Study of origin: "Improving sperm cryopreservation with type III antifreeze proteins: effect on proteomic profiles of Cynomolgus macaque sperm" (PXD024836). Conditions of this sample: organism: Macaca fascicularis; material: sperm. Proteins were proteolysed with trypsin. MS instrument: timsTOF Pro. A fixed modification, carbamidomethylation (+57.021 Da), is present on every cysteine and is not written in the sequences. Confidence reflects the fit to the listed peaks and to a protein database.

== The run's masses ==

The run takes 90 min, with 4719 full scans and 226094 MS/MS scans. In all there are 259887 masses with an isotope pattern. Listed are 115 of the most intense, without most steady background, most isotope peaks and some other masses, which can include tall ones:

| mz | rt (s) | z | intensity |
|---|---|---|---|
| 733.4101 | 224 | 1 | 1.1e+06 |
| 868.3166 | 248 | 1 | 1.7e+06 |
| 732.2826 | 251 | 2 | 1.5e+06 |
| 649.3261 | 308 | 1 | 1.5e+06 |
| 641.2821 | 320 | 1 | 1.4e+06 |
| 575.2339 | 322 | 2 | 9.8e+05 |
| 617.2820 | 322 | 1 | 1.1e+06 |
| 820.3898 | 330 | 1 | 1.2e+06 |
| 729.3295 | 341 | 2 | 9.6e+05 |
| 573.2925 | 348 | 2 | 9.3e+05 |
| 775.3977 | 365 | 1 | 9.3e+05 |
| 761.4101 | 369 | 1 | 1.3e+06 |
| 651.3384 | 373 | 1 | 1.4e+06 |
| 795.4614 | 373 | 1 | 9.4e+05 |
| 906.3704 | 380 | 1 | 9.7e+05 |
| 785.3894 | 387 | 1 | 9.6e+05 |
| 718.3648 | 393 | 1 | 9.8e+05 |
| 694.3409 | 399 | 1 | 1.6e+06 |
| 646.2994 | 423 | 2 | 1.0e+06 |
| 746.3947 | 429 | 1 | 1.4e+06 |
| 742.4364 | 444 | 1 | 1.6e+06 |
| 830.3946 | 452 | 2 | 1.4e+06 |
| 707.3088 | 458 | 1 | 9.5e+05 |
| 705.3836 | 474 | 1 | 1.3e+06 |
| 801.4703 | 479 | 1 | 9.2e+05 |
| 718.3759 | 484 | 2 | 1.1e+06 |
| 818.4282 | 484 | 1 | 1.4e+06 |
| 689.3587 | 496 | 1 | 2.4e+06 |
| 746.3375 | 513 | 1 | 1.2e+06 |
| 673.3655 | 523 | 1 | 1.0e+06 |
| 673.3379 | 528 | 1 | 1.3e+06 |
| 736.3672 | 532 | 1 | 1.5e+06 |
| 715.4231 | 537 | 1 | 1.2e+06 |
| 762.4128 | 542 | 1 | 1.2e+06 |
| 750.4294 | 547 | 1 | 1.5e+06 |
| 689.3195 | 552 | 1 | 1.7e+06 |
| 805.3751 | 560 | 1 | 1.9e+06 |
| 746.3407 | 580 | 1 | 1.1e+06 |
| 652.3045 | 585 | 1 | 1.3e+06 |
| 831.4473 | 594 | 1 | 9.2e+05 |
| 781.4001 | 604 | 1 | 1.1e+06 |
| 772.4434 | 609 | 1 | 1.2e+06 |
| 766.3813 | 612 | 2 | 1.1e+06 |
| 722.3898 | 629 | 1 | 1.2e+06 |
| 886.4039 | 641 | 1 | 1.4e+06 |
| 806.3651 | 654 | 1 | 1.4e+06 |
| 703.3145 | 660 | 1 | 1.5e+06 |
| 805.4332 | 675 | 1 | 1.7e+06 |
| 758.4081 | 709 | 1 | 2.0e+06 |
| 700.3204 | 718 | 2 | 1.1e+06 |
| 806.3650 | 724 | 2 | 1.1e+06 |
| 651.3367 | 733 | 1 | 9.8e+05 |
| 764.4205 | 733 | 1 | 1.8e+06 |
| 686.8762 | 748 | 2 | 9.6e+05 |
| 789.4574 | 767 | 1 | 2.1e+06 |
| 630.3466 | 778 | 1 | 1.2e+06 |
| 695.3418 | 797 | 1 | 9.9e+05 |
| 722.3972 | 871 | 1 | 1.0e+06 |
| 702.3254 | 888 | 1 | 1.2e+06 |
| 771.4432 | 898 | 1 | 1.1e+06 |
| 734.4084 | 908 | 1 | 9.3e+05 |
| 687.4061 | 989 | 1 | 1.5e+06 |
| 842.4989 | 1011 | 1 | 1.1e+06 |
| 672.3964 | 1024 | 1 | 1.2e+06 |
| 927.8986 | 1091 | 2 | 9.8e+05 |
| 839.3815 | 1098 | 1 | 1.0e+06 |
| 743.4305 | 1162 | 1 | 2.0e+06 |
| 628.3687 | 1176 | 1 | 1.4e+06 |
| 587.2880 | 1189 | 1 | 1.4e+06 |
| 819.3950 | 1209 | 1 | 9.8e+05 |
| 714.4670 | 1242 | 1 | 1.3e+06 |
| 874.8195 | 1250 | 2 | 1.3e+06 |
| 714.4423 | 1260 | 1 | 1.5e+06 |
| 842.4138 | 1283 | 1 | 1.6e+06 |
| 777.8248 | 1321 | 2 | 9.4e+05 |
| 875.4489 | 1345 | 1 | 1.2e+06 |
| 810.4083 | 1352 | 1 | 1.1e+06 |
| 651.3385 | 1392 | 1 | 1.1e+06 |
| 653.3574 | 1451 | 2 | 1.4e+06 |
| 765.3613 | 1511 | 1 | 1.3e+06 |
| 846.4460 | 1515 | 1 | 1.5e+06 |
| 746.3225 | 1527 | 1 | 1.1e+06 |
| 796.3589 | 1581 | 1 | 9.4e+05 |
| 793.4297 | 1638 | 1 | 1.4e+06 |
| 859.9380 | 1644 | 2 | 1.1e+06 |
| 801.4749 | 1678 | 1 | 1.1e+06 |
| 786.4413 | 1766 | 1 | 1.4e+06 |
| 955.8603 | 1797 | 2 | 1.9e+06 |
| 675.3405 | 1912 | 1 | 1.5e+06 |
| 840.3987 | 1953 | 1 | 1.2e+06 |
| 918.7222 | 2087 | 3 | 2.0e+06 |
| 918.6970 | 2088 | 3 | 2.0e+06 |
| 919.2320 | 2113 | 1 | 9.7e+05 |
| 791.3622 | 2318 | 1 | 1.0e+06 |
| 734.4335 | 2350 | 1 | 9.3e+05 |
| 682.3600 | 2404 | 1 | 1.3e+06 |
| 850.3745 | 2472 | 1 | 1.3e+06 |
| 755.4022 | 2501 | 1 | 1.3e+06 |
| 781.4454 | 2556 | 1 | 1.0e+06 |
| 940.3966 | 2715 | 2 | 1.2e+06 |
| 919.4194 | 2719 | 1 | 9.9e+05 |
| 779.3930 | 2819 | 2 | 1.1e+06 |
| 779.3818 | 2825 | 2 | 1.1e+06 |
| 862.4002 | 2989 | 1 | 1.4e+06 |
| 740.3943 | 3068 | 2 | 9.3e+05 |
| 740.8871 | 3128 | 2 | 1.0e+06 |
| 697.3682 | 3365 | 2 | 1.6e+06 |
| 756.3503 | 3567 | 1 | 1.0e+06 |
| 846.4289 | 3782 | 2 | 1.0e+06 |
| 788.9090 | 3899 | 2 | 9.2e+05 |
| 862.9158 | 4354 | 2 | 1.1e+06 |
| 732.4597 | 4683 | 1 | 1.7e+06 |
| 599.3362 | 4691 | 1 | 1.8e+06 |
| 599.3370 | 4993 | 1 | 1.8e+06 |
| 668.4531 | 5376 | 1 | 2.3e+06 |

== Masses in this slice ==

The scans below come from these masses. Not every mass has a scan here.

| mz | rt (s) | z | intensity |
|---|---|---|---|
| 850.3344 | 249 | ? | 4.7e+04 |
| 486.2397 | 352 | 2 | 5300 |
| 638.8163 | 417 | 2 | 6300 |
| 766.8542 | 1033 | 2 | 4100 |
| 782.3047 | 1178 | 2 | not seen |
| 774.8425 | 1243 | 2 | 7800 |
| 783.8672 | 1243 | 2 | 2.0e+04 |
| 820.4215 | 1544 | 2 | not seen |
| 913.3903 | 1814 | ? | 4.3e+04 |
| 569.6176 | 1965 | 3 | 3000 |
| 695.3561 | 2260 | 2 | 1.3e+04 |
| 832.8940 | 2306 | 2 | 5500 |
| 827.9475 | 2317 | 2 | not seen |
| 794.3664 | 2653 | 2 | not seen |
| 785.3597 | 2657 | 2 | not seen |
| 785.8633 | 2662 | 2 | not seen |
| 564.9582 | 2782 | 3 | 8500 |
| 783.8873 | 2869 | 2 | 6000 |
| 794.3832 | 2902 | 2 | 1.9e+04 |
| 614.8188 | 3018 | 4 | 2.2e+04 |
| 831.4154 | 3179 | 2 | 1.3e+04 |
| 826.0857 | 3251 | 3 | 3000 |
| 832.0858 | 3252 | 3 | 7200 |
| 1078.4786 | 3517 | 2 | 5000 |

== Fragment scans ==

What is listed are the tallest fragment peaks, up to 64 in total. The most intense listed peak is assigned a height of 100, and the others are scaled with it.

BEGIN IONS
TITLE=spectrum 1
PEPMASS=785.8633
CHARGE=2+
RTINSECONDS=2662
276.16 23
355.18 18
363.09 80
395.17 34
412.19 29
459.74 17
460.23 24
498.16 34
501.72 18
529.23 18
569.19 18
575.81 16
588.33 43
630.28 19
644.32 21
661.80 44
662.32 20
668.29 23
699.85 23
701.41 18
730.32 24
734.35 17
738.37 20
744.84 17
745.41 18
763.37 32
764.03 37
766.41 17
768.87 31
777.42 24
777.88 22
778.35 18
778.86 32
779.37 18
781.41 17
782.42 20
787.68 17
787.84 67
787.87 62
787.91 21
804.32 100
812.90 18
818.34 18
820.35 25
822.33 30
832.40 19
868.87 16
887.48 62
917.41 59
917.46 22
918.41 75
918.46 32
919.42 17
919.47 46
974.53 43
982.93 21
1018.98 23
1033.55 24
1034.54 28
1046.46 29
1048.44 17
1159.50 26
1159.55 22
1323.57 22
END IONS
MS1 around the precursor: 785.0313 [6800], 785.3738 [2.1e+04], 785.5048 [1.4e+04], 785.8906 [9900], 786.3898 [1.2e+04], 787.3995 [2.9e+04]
Possible sequences: unassigned

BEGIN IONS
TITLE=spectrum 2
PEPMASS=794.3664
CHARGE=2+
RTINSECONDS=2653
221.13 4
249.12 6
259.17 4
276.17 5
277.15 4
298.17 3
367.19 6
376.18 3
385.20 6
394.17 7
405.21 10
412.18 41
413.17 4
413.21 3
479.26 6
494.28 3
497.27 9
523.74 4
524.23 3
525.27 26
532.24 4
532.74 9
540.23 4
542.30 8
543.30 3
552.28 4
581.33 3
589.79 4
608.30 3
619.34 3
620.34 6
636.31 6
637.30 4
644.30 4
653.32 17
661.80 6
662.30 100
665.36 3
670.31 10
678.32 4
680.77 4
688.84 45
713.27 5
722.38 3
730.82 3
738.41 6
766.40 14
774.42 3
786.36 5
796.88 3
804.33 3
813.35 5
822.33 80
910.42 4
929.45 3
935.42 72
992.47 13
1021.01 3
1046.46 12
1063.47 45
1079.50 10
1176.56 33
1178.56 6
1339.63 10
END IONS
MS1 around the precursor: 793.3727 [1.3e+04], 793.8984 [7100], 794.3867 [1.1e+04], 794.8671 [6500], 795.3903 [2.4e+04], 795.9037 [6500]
Possible sequences:
#1 TFYLQLCPSSDTR [99%]
What each peak is: {"y6": 662.30, "y7": 822.33, "y8": 935.42, "y9": 1063.47, "b3": 412.18, "y10": 1176.56, "b4": 525.27, "b5": 653.32, "b6": 766.40, "y9-NH3": 1046.46, "YLQ internal": 405.21, "y11": 1339.63, "y11^2+": 670.31, "a4": 497.27, "b3-H2O": 394.17, "y11-NH3^2+": 661.80, "b2": 249.12, "a6": 738.41, "y2": 276.17, "y6-H2O": 644.30, "a2": 221.13, "y9^2+": 532.24, "FYLQ internal": 552.28, "y9-NH3^2+": 523.74, "YL internal": 277.15, "y7-H2O": 804.33}

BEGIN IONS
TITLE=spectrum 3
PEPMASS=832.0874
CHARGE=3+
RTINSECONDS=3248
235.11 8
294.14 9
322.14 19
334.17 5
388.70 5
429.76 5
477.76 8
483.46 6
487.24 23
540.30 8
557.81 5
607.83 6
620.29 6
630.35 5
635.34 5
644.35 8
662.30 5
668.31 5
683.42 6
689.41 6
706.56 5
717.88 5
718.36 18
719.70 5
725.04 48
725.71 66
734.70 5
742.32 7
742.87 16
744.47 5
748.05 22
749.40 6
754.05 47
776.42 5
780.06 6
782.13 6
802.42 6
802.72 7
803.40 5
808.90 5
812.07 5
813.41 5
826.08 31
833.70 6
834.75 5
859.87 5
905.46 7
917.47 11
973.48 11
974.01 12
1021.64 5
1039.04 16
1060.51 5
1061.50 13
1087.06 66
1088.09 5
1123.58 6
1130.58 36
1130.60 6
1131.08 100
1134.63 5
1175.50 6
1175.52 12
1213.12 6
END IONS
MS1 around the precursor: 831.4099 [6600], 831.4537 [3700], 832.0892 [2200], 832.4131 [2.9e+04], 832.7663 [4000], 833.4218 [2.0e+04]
Possible sequences:
#1 AYSPELIVHPVLDSPSAVDEVEK [90%]
What each peak is: {"y20^2+": 1087.06, "y20^3+": 725.04, "y21^3+": 754.05, "y21^2+": 1130.58, "prec-H2O^3+": 826.08, "y9^2+": 487.24, "b3": 322.14, "y6": 718.36, "y14^2+": 742.87, "y11": 1175.52, "y18^2+": 974.01, "y17^2+": 917.47, "y9": 973.48, "a3": 294.14, "b2": 235.11, "y10": 1060.51, "b13^2+": 717.88}

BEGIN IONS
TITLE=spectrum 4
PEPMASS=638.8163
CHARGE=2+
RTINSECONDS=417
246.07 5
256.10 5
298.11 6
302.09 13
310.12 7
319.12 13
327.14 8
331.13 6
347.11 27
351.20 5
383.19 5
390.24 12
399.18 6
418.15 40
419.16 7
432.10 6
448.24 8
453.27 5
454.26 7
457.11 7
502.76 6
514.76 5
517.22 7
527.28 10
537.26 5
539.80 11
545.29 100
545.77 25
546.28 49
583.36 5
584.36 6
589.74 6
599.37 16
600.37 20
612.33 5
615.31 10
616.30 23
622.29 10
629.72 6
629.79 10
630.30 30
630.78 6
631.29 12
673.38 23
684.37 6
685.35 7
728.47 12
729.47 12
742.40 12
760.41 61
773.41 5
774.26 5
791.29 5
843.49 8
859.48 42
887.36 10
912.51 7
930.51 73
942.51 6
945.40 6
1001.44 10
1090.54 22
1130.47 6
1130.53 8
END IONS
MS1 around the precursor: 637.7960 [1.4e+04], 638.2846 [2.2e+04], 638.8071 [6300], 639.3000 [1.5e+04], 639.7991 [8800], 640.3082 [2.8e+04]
Possible sequences:
#1 WCAVSKPEATK [99%]
What each peak is: {"y5": 545.29, "y9": 930.51, "y7": 760.41, "y8": 859.48, "b3": 418.15, "prec-NH3^2+": 630.30, "b2": 347.11, "y10^2+": 545.77, "y6": 673.38, "y10": 1090.54, "a2": 319.12, "y7-H2O": 742.40, "y5-H2O": 527.28, "y4": 448.24, "b10": 1130.53, "y9-H2O": 912.51, "b4": 517.22}

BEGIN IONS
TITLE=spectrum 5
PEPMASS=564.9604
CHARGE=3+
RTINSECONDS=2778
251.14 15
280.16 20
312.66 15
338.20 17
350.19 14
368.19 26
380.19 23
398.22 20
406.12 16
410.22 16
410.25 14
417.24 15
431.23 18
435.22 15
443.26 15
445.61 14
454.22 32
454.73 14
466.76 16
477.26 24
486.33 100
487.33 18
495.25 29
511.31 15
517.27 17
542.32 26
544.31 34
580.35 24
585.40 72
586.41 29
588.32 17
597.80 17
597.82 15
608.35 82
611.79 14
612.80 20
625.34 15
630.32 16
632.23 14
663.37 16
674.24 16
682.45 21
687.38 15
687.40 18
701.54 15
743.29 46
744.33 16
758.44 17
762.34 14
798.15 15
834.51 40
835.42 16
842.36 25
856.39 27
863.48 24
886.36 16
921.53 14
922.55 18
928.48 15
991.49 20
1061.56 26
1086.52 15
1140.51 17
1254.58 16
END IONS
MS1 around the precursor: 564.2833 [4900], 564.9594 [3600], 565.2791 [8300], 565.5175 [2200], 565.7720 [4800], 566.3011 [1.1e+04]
Possible sequences: unassigned

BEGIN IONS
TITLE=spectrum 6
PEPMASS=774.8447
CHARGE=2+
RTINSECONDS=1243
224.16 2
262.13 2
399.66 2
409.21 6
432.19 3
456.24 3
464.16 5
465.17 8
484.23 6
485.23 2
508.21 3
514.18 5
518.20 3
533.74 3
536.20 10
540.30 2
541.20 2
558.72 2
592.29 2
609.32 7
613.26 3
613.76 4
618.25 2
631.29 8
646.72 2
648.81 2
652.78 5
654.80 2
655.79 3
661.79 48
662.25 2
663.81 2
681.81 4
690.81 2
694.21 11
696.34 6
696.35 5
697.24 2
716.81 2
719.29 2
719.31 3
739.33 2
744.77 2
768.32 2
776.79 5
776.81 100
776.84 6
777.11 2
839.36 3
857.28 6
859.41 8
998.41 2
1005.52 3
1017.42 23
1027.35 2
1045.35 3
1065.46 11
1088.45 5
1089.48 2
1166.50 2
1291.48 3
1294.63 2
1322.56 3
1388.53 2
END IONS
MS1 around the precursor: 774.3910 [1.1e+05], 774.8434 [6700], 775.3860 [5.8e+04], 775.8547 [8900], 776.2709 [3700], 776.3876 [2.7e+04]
Possible sequences:
#1 ADT(-h2o)LTPEECQQFK [25%]
What each peak is: {"y8": 1065.46, "y10-H2O^2+": 631.29, "b5": 484.23, "y11^2+": 681.81, "b8": 839.36, "a5": 456.24, "y9": 1166.50, "y12^2+": 739.33}

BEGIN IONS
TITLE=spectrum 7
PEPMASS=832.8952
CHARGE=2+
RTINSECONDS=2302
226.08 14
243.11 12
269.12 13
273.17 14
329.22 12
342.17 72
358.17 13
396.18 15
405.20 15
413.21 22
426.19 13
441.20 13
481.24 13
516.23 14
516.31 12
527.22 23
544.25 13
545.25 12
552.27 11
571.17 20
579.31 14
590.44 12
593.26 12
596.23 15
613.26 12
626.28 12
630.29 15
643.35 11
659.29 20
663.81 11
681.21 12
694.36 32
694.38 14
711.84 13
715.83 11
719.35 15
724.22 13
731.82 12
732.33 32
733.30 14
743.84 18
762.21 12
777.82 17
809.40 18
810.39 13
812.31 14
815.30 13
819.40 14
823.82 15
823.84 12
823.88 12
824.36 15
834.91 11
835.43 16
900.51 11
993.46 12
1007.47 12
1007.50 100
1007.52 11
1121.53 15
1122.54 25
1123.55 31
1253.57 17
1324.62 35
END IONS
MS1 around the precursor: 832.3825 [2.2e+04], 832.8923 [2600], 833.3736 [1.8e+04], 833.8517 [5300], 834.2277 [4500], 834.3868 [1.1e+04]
Possible sequences:
#1 NQVAMNPTN(deam)TIFDAK [95%]
What each peak is: {"y9": 1007.50, "b3": 342.17, "y6": 694.36, "b5-NH3": 527.22, "b4": 413.21, "y7": 809.40, "b4-NH3": 396.18, "y10": 1121.53, "y7^2+": 405.20, "b2-NH3": 226.08, "b5": 544.25, "y13^2+": 711.84, "b2": 243.11, "prec-H2O^2+": 823.88, "y10-H2O^2+": 552.27}

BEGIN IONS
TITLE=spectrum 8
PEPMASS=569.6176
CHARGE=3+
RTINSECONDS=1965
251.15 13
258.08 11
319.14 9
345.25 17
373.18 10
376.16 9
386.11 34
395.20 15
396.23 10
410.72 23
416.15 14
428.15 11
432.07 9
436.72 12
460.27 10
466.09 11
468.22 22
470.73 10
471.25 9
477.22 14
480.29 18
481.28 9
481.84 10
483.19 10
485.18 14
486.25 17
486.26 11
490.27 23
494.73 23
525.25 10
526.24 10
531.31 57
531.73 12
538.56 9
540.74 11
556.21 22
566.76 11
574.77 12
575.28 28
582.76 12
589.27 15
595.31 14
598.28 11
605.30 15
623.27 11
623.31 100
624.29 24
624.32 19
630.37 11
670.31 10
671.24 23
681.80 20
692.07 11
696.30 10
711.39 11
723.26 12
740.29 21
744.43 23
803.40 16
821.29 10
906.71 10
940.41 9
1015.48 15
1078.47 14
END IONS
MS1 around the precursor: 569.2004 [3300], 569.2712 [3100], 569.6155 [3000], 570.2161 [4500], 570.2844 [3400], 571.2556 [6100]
Possible sequences:
#1 HIGSIDPT(-h2o)CNVADVVK [85%]
What each peak is: {"b6": 623.31, "y5": 531.31, "b12^2+": 624.29, "b5-H2O": 490.27, "y7": 744.43, "b13^2+": 681.80, "y3": 345.25, "b8": 803.40, "b6-H2O": 605.30, "b4": 395.20, "a6": 595.31, "b2": 251.15, "y6": 630.37, "y4": 460.27}

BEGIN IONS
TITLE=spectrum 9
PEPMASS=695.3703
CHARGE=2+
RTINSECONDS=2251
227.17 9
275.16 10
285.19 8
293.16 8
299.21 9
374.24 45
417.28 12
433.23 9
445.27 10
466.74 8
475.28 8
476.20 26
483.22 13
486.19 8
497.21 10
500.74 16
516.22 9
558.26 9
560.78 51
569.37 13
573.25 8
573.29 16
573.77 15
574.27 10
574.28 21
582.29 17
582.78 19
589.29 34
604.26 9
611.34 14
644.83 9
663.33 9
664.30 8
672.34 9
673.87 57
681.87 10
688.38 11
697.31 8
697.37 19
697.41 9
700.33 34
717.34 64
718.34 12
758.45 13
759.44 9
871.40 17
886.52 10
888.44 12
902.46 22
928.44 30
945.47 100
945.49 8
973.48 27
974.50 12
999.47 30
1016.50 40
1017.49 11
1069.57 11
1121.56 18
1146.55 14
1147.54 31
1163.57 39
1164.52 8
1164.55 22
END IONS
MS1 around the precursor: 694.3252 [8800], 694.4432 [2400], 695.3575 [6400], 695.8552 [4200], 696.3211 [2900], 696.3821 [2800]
Possible sequences:
#1 LIFAVEQLEDGR [99%]
What each peak is: {"y8": 945.47, "y6": 717.34, "b3": 374.24, "y9": 1016.50, "y10": 1163.57, "y6-NH3": 700.33, "y5": 589.29, "y9-NH3": 999.47, "y8-NH3": 928.44, "y4": 476.20, "y10^2+": 582.29, "y10-H2O^2+": 573.29, "y10-NH3^2+": 573.77, "y10-NH3": 1146.55, "b4": 445.27}

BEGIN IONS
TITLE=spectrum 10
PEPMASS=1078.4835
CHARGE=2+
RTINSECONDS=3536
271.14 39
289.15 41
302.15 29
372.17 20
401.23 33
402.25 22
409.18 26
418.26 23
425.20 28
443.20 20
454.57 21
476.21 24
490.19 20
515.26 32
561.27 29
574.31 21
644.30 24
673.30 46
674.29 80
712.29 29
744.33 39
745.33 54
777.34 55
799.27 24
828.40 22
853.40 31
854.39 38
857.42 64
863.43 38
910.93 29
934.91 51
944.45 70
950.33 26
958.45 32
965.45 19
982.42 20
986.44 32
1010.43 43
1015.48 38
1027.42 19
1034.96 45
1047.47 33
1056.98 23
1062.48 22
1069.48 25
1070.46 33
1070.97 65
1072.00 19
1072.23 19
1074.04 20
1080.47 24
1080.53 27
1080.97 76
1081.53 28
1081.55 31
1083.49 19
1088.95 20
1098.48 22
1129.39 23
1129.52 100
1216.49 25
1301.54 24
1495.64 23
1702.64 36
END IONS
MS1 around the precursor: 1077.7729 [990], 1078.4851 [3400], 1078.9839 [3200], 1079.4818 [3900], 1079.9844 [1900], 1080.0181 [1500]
Possible sequences:
#1 TSVLCTDSYNASLAAYHPW [99%]
What each peak is: {"y10": 1129.52, "y8": 944.45, "y7": 857.42, "b7": 777.34, "y16^2+": 934.91, "y5": 673.30, "y6": 744.33, "y9": 1015.48, "b4": 401.23, "y2": 302.15, "b5": 561.27, "prec-H2O^2+": 1069.48, "b6-H2O": 644.30, "LCTD internal": 490.19, "b9": 1027.42}

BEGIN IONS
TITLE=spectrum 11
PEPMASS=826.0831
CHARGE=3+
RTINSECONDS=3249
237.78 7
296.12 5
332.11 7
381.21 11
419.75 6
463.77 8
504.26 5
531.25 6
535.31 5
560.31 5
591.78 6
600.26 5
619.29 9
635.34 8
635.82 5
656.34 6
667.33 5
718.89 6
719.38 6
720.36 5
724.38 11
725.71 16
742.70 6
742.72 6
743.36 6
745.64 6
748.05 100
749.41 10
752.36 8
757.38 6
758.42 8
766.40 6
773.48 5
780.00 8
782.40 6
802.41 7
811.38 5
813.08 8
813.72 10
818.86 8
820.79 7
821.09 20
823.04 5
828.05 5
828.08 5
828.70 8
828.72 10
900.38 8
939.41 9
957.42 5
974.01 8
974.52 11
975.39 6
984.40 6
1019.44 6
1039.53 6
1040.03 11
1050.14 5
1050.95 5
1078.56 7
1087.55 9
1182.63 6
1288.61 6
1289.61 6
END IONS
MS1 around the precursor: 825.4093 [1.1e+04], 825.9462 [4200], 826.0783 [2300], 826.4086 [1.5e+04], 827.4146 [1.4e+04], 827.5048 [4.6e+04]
Possible sequences: not identified

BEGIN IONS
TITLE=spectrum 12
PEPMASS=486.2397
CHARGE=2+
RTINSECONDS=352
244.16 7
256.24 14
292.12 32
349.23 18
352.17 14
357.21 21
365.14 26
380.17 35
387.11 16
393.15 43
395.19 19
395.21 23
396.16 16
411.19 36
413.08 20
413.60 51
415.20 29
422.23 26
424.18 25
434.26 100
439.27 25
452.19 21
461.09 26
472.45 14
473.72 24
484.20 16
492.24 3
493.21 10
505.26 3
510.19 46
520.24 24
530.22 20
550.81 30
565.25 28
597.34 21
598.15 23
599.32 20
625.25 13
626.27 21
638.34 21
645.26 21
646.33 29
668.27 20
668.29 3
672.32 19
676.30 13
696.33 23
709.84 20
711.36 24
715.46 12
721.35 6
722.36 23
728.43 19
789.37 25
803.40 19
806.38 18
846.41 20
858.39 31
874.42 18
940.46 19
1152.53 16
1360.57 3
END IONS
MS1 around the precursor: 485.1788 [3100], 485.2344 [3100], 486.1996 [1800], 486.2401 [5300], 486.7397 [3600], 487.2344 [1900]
Possible sequences:
#1 PYYNSISK [80%]
What each peak is: {"y4": 434.26, "b3": 424.18, "y6": 711.36, "y7": 874.42, "b5": 625.25}

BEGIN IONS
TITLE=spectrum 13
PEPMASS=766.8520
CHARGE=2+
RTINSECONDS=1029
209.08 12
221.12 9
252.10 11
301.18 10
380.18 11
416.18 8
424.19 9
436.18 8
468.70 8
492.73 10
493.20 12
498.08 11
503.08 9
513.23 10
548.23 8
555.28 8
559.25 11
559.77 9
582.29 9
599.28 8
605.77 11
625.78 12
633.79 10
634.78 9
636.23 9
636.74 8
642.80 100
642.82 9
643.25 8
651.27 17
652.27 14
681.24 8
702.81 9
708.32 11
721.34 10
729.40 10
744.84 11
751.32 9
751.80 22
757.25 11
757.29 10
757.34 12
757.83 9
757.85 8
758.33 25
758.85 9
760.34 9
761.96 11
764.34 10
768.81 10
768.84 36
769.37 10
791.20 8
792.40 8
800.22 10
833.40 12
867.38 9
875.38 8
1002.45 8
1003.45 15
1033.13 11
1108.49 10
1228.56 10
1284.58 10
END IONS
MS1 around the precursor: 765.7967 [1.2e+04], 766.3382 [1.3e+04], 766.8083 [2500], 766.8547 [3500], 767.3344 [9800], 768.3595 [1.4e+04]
Possible sequences:
#1 TFPANHTISQECK [50%]
What each peak is: {"y11^2+": 642.80, "prec-NH3^2+": 758.33, "y5": 651.27, "y8-H2O^2+": 492.73, "b5-H2O": 513.23, "y11-H2O^2+": 633.79, "b7": 769.37, "y6": 764.34, "y11": 1284.58, "y7-H2O^2+": 424.19, "y3": 436.18, "prec-H2O^2+": 757.85, "y8": 1002.45}

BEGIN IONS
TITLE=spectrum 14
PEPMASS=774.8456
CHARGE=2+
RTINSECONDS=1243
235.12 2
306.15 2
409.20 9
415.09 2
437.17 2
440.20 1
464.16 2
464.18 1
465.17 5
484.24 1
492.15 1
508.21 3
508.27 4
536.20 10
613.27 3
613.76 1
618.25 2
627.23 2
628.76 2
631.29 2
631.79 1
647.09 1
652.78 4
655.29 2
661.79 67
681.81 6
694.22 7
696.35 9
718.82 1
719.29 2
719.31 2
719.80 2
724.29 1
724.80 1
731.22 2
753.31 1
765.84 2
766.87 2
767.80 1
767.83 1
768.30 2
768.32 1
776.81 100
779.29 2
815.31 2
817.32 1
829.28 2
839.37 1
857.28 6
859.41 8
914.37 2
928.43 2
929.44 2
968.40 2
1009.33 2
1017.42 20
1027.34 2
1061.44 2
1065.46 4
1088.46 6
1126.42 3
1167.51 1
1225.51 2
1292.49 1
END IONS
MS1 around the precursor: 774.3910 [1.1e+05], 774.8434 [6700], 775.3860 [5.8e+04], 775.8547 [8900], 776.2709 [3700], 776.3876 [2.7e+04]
Possible sequences: unknown

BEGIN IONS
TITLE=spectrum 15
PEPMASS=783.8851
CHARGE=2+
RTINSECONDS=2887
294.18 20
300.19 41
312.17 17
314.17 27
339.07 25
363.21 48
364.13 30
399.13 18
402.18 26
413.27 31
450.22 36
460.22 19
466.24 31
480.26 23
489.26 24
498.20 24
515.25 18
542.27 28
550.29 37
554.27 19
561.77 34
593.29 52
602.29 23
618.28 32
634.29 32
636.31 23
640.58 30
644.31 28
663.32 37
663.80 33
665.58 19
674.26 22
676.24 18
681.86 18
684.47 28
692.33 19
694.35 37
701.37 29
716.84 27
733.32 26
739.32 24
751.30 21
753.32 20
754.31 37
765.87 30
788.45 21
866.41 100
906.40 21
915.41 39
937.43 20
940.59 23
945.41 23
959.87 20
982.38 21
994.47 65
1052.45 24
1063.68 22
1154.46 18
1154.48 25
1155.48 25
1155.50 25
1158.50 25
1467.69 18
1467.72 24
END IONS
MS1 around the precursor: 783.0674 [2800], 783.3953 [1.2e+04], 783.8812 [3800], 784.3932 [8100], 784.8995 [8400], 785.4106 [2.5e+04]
Possible sequences:
#1 VSIICQLCNANFK [99%]
What each peak is: {"y7": 866.41, "y8": 994.47, "y5": 593.29, "b3": 300.19, "y10^2+": 634.29, "b4": 413.27, "b6": 701.37, "ICQ internal": 402.18, "y9 iso1": 1155.48, "y9": 1154.48, "y12": 1467.72, "y2": 294.18, "y6": 753.32}

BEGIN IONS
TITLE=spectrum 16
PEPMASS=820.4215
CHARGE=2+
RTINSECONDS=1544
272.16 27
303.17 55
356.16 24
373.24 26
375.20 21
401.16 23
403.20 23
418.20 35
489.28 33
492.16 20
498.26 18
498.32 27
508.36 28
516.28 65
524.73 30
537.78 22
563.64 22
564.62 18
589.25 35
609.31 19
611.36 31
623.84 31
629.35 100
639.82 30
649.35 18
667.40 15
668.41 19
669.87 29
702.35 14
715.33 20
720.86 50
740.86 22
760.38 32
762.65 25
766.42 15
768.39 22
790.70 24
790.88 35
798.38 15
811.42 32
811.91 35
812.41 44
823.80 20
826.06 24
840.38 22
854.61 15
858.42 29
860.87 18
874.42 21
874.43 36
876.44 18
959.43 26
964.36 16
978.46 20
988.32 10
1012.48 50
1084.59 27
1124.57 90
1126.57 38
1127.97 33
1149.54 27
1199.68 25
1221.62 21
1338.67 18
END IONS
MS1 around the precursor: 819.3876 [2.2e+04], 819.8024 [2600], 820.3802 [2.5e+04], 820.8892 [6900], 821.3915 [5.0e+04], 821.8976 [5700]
Possible sequences:
#1 MTAVLLHNTQLDQR [40%]
What each peak is: {"b6": 629.35, "y9": 1124.57, "b5": 516.28, "y2": 303.17, "prec-NH3^2+ iso1": 812.41, "y7": 874.43, "y3": 418.20, "prec-NH3^2+": 811.91, "y6": 760.38, "prec-H2O^2+": 811.42, "b6-H2O": 611.36, "TAV internal": 272.16, "b4": 403.20, "b5-H2O": 498.26, "b7": 766.42}

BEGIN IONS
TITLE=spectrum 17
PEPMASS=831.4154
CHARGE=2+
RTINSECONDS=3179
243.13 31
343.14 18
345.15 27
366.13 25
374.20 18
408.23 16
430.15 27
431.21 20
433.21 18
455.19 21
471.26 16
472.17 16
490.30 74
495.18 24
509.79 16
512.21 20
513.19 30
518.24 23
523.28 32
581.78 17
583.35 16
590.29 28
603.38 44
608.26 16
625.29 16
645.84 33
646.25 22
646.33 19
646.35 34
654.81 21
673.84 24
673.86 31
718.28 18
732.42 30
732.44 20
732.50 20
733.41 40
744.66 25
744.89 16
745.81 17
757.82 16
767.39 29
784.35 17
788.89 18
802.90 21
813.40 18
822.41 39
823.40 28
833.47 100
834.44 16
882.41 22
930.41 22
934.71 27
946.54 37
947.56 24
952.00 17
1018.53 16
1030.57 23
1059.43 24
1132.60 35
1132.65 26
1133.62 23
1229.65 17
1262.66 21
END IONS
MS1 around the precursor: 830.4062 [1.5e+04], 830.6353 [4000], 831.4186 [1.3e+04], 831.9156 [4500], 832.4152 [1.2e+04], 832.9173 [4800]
Possible sequences:
#1 GAGTNEDALTEILTTR [99%]
What each peak is: {"y7": 833.47, "y4": 490.30, "y5": 603.38, "prec-H2O^2+": 822.41, "y8": 946.54, "y10": 1132.60, "b6-NH3": 513.19, "y6": 732.42, "y14^2+": 767.39, "b11": 1059.43, "b10": 930.41, "y15^2+": 802.90, "b6-H2O": 512.21}

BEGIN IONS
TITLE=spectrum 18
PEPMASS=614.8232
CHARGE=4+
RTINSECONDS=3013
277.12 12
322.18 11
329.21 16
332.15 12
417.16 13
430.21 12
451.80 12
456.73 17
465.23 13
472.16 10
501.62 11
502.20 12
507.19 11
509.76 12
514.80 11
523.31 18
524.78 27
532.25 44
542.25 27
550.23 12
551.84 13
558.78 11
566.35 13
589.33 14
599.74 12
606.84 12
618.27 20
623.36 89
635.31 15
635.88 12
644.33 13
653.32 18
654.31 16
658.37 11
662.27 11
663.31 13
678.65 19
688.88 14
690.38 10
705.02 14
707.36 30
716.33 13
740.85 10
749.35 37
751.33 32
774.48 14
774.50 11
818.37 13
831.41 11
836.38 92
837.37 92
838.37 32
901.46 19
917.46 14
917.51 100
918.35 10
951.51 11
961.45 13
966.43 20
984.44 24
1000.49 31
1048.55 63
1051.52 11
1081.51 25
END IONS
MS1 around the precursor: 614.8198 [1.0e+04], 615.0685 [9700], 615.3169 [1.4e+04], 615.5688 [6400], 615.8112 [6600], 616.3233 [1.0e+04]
Possible sequences:
#1 SLKPLARPPGLDMPFSNTT(-h2o)EFR [15%]
#2 SLKPLARPPGLDMPFSNT(-h2o)TEFR [15%]
#3 SLKPLARPPGLDMPFSNTTE(-h2o)FR [10%]
The site of the modification is ambiguous.
What each peak is (best match): {"y15-NH3^2+": 837.37, "y7": 836.38, "b12^2+": 623.36, "y6": 749.35, "y8-NH3": 966.43, "y5-NH3": 618.27, "b3": 329.21, "y5": 635.31, "b13^2+": 688.88, "y7-H2O": 818.37, "y2": 322.18}

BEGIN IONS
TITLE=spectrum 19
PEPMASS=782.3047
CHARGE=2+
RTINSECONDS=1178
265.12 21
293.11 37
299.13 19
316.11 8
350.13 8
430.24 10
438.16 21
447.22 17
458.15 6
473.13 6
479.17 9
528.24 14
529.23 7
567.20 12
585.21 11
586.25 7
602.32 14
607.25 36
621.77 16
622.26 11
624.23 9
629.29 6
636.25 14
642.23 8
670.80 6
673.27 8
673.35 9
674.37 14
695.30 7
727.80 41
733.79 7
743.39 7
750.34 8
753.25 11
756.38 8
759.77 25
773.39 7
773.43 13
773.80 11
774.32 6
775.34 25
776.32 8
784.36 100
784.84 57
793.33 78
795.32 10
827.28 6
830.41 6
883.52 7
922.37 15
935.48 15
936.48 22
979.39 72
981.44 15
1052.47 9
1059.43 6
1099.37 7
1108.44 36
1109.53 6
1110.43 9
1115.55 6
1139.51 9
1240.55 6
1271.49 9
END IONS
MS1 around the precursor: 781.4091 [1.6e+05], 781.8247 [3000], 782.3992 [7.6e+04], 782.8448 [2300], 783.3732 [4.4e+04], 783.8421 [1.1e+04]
Possible sequences:
#1 EYYEGEWCGSQR [99%]
What each peak is: {"y6": 793.33, "y8": 979.39, "b2": 293.11, "y9": 1108.44, "y5": 607.25, "b3-H2O": 438.16, "a2": 265.12, "y4": 447.22, "y7": 922.37, "y10^2+": 636.25, "b4-H2O": 567.20, "b6-H2O": 753.25, "b4": 585.21, "b5-H2O": 624.23, "YEGE internal": 479.17, "y10": 1271.49, "YEG internal": 350.13, "EGE internal": 316.11, "b5": 642.23, "b8-H2O": 1099.37}
Probably mixed in: AVDNQVYVATASPAR [z=2] - y4 430.24, b5 528.24, y6 602.32, y7 673.35, y9 935.48

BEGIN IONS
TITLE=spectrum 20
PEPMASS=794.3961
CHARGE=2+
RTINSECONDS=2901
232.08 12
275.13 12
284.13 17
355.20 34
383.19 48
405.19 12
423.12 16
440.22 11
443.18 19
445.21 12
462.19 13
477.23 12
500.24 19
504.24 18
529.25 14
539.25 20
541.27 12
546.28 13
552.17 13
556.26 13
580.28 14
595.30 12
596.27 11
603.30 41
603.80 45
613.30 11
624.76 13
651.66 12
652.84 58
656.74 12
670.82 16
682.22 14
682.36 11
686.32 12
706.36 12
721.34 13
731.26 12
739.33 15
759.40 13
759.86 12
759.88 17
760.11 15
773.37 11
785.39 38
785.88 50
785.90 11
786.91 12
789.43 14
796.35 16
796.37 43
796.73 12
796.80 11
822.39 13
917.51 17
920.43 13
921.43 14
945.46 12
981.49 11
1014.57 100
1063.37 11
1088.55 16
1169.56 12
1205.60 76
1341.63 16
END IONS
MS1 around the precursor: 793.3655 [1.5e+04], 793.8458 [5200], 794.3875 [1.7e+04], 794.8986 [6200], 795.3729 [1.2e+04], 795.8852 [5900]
Possible sequences:
#1 APDVPQMHVIDHTK [30%]
What each peak is: {"y10": 1205.60, "y11^2+": 652.84, "prec-NH3^2+": 785.88, "b4": 383.19, "y10^2+ iso1": 603.80, "y10^2+": 603.30, "prec-H2O^2+": 785.39, "a4": 355.20, "y4": 500.24, "b3": 284.13, "b12^2+": 670.82, "b10": 1088.55, "b7": 739.33, "b13^2+": 721.34}

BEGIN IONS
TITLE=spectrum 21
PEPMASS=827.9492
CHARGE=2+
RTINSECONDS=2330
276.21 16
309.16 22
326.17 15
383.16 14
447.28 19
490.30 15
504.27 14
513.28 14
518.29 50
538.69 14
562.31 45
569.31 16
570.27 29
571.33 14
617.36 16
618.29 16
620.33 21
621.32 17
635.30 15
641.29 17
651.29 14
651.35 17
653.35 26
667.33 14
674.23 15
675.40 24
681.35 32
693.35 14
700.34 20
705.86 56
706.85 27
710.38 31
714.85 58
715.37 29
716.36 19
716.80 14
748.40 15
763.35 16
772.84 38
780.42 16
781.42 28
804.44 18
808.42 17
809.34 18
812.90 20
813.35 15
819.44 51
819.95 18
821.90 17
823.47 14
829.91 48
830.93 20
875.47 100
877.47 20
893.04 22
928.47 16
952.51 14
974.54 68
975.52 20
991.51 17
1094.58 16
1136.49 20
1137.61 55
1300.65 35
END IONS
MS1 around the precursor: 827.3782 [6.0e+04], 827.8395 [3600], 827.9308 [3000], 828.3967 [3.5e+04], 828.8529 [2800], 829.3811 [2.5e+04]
Possible sequences:
#1 ILQYYVAELDATKK [99%]
What each peak is: {"y8": 875.47, "y9": 974.54, "y12^2+": 714.85, "y12-H2O^2+": 705.86, "y10": 1137.61, "prec-NH3^2+": 819.44, "b4": 518.29, "y5": 562.31, "y11": 1300.65, "b5": 681.35, "y6": 675.40, "y7": 804.44, "y10^2+": 569.31, "b6": 780.42, "a4": 490.30}

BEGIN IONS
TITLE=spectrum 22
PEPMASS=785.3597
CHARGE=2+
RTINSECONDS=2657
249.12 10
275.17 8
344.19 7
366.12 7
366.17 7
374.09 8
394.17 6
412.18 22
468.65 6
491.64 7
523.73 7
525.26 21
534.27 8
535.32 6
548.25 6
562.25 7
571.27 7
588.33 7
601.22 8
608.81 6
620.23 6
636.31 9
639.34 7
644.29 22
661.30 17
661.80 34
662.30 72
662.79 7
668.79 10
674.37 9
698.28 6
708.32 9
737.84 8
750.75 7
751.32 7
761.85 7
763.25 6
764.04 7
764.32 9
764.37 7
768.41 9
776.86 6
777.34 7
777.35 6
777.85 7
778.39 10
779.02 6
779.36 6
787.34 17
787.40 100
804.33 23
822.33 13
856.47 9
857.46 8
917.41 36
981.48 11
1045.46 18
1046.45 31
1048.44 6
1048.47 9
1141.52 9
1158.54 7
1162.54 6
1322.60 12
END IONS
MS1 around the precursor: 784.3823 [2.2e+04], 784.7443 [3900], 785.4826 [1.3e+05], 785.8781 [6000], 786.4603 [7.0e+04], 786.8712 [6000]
Possible sequences: no peptide assigned

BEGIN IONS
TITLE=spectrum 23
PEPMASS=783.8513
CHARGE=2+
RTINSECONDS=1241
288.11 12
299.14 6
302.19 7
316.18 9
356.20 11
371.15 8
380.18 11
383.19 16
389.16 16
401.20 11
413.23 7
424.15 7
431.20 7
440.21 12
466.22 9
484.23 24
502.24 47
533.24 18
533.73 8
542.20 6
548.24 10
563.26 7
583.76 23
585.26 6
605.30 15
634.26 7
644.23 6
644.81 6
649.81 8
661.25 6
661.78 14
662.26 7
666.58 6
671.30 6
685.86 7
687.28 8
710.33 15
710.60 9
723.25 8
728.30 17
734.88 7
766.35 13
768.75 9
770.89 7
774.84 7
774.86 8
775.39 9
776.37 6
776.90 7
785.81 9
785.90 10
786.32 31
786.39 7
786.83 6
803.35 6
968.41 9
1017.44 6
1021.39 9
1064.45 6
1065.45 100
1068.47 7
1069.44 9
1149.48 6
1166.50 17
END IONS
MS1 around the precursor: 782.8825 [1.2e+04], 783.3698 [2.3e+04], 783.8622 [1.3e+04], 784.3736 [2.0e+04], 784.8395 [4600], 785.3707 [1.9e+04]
Possible sequences:
#1 ADTLTPEECQQFK [90%]
What each peak is: {"y8": 1065.45, "b5": 502.24, "b5-H2O": 484.23, "y9^2+": 583.76, "y8^2+": 533.24, "y9": 1166.50, "b4-H2O": 383.19, "y5": 710.33, "b4": 401.20, "y7": 968.41, "TLT internal": 316.18, "prec-H2O^2+": 774.86, "TLTP internal": 413.23, "b9": 1017.44, "PEECQ internal": 644.23, "y9-NH3": 1149.48}

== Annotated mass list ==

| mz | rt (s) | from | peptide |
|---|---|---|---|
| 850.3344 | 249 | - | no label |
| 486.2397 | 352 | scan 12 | PYYNSISK (uncertain) |
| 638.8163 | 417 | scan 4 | WCAVSKPEATK |
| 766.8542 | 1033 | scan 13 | TFPANHTISQECK (uncertain) |
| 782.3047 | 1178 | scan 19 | EYYEGEWCGSQR |
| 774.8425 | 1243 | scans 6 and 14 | ADT(-h2o)LTPEECQQFK (only a guess) |
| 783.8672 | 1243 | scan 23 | ADTLTPEECQQFK |
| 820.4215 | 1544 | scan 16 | MTAVLLHNTQLDQR (only a guess) |
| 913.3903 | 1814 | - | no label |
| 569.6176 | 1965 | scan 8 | HIGSIDPT(-h2o)CNVADVVK |
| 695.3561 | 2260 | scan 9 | LIFAVEQLEDGR |
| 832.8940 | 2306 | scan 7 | NQVAMNPTN(deam)TIFDAK |
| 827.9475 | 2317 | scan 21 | ILQYYVAELDATKK |
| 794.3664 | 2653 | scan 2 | TFYLQLCPSSDTR |
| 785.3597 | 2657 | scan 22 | no label |
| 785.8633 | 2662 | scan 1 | no label |
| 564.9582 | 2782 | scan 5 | no label |
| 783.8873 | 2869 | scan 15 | VSIICQLCNANFK |
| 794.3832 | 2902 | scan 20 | APDVPQMHVIDHTK (only a guess) |
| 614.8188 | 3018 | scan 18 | SLKPLARPPGLDMPFSNTT(-h2o)EFR (only a guess) |
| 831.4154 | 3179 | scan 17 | GAGTNEDALTEILTTR |
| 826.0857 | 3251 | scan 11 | no label |
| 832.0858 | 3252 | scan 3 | AYSPELIVHPVLDSPSAVDEVEK |
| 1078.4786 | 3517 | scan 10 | TSVLCTDSYNASLAAYHPW |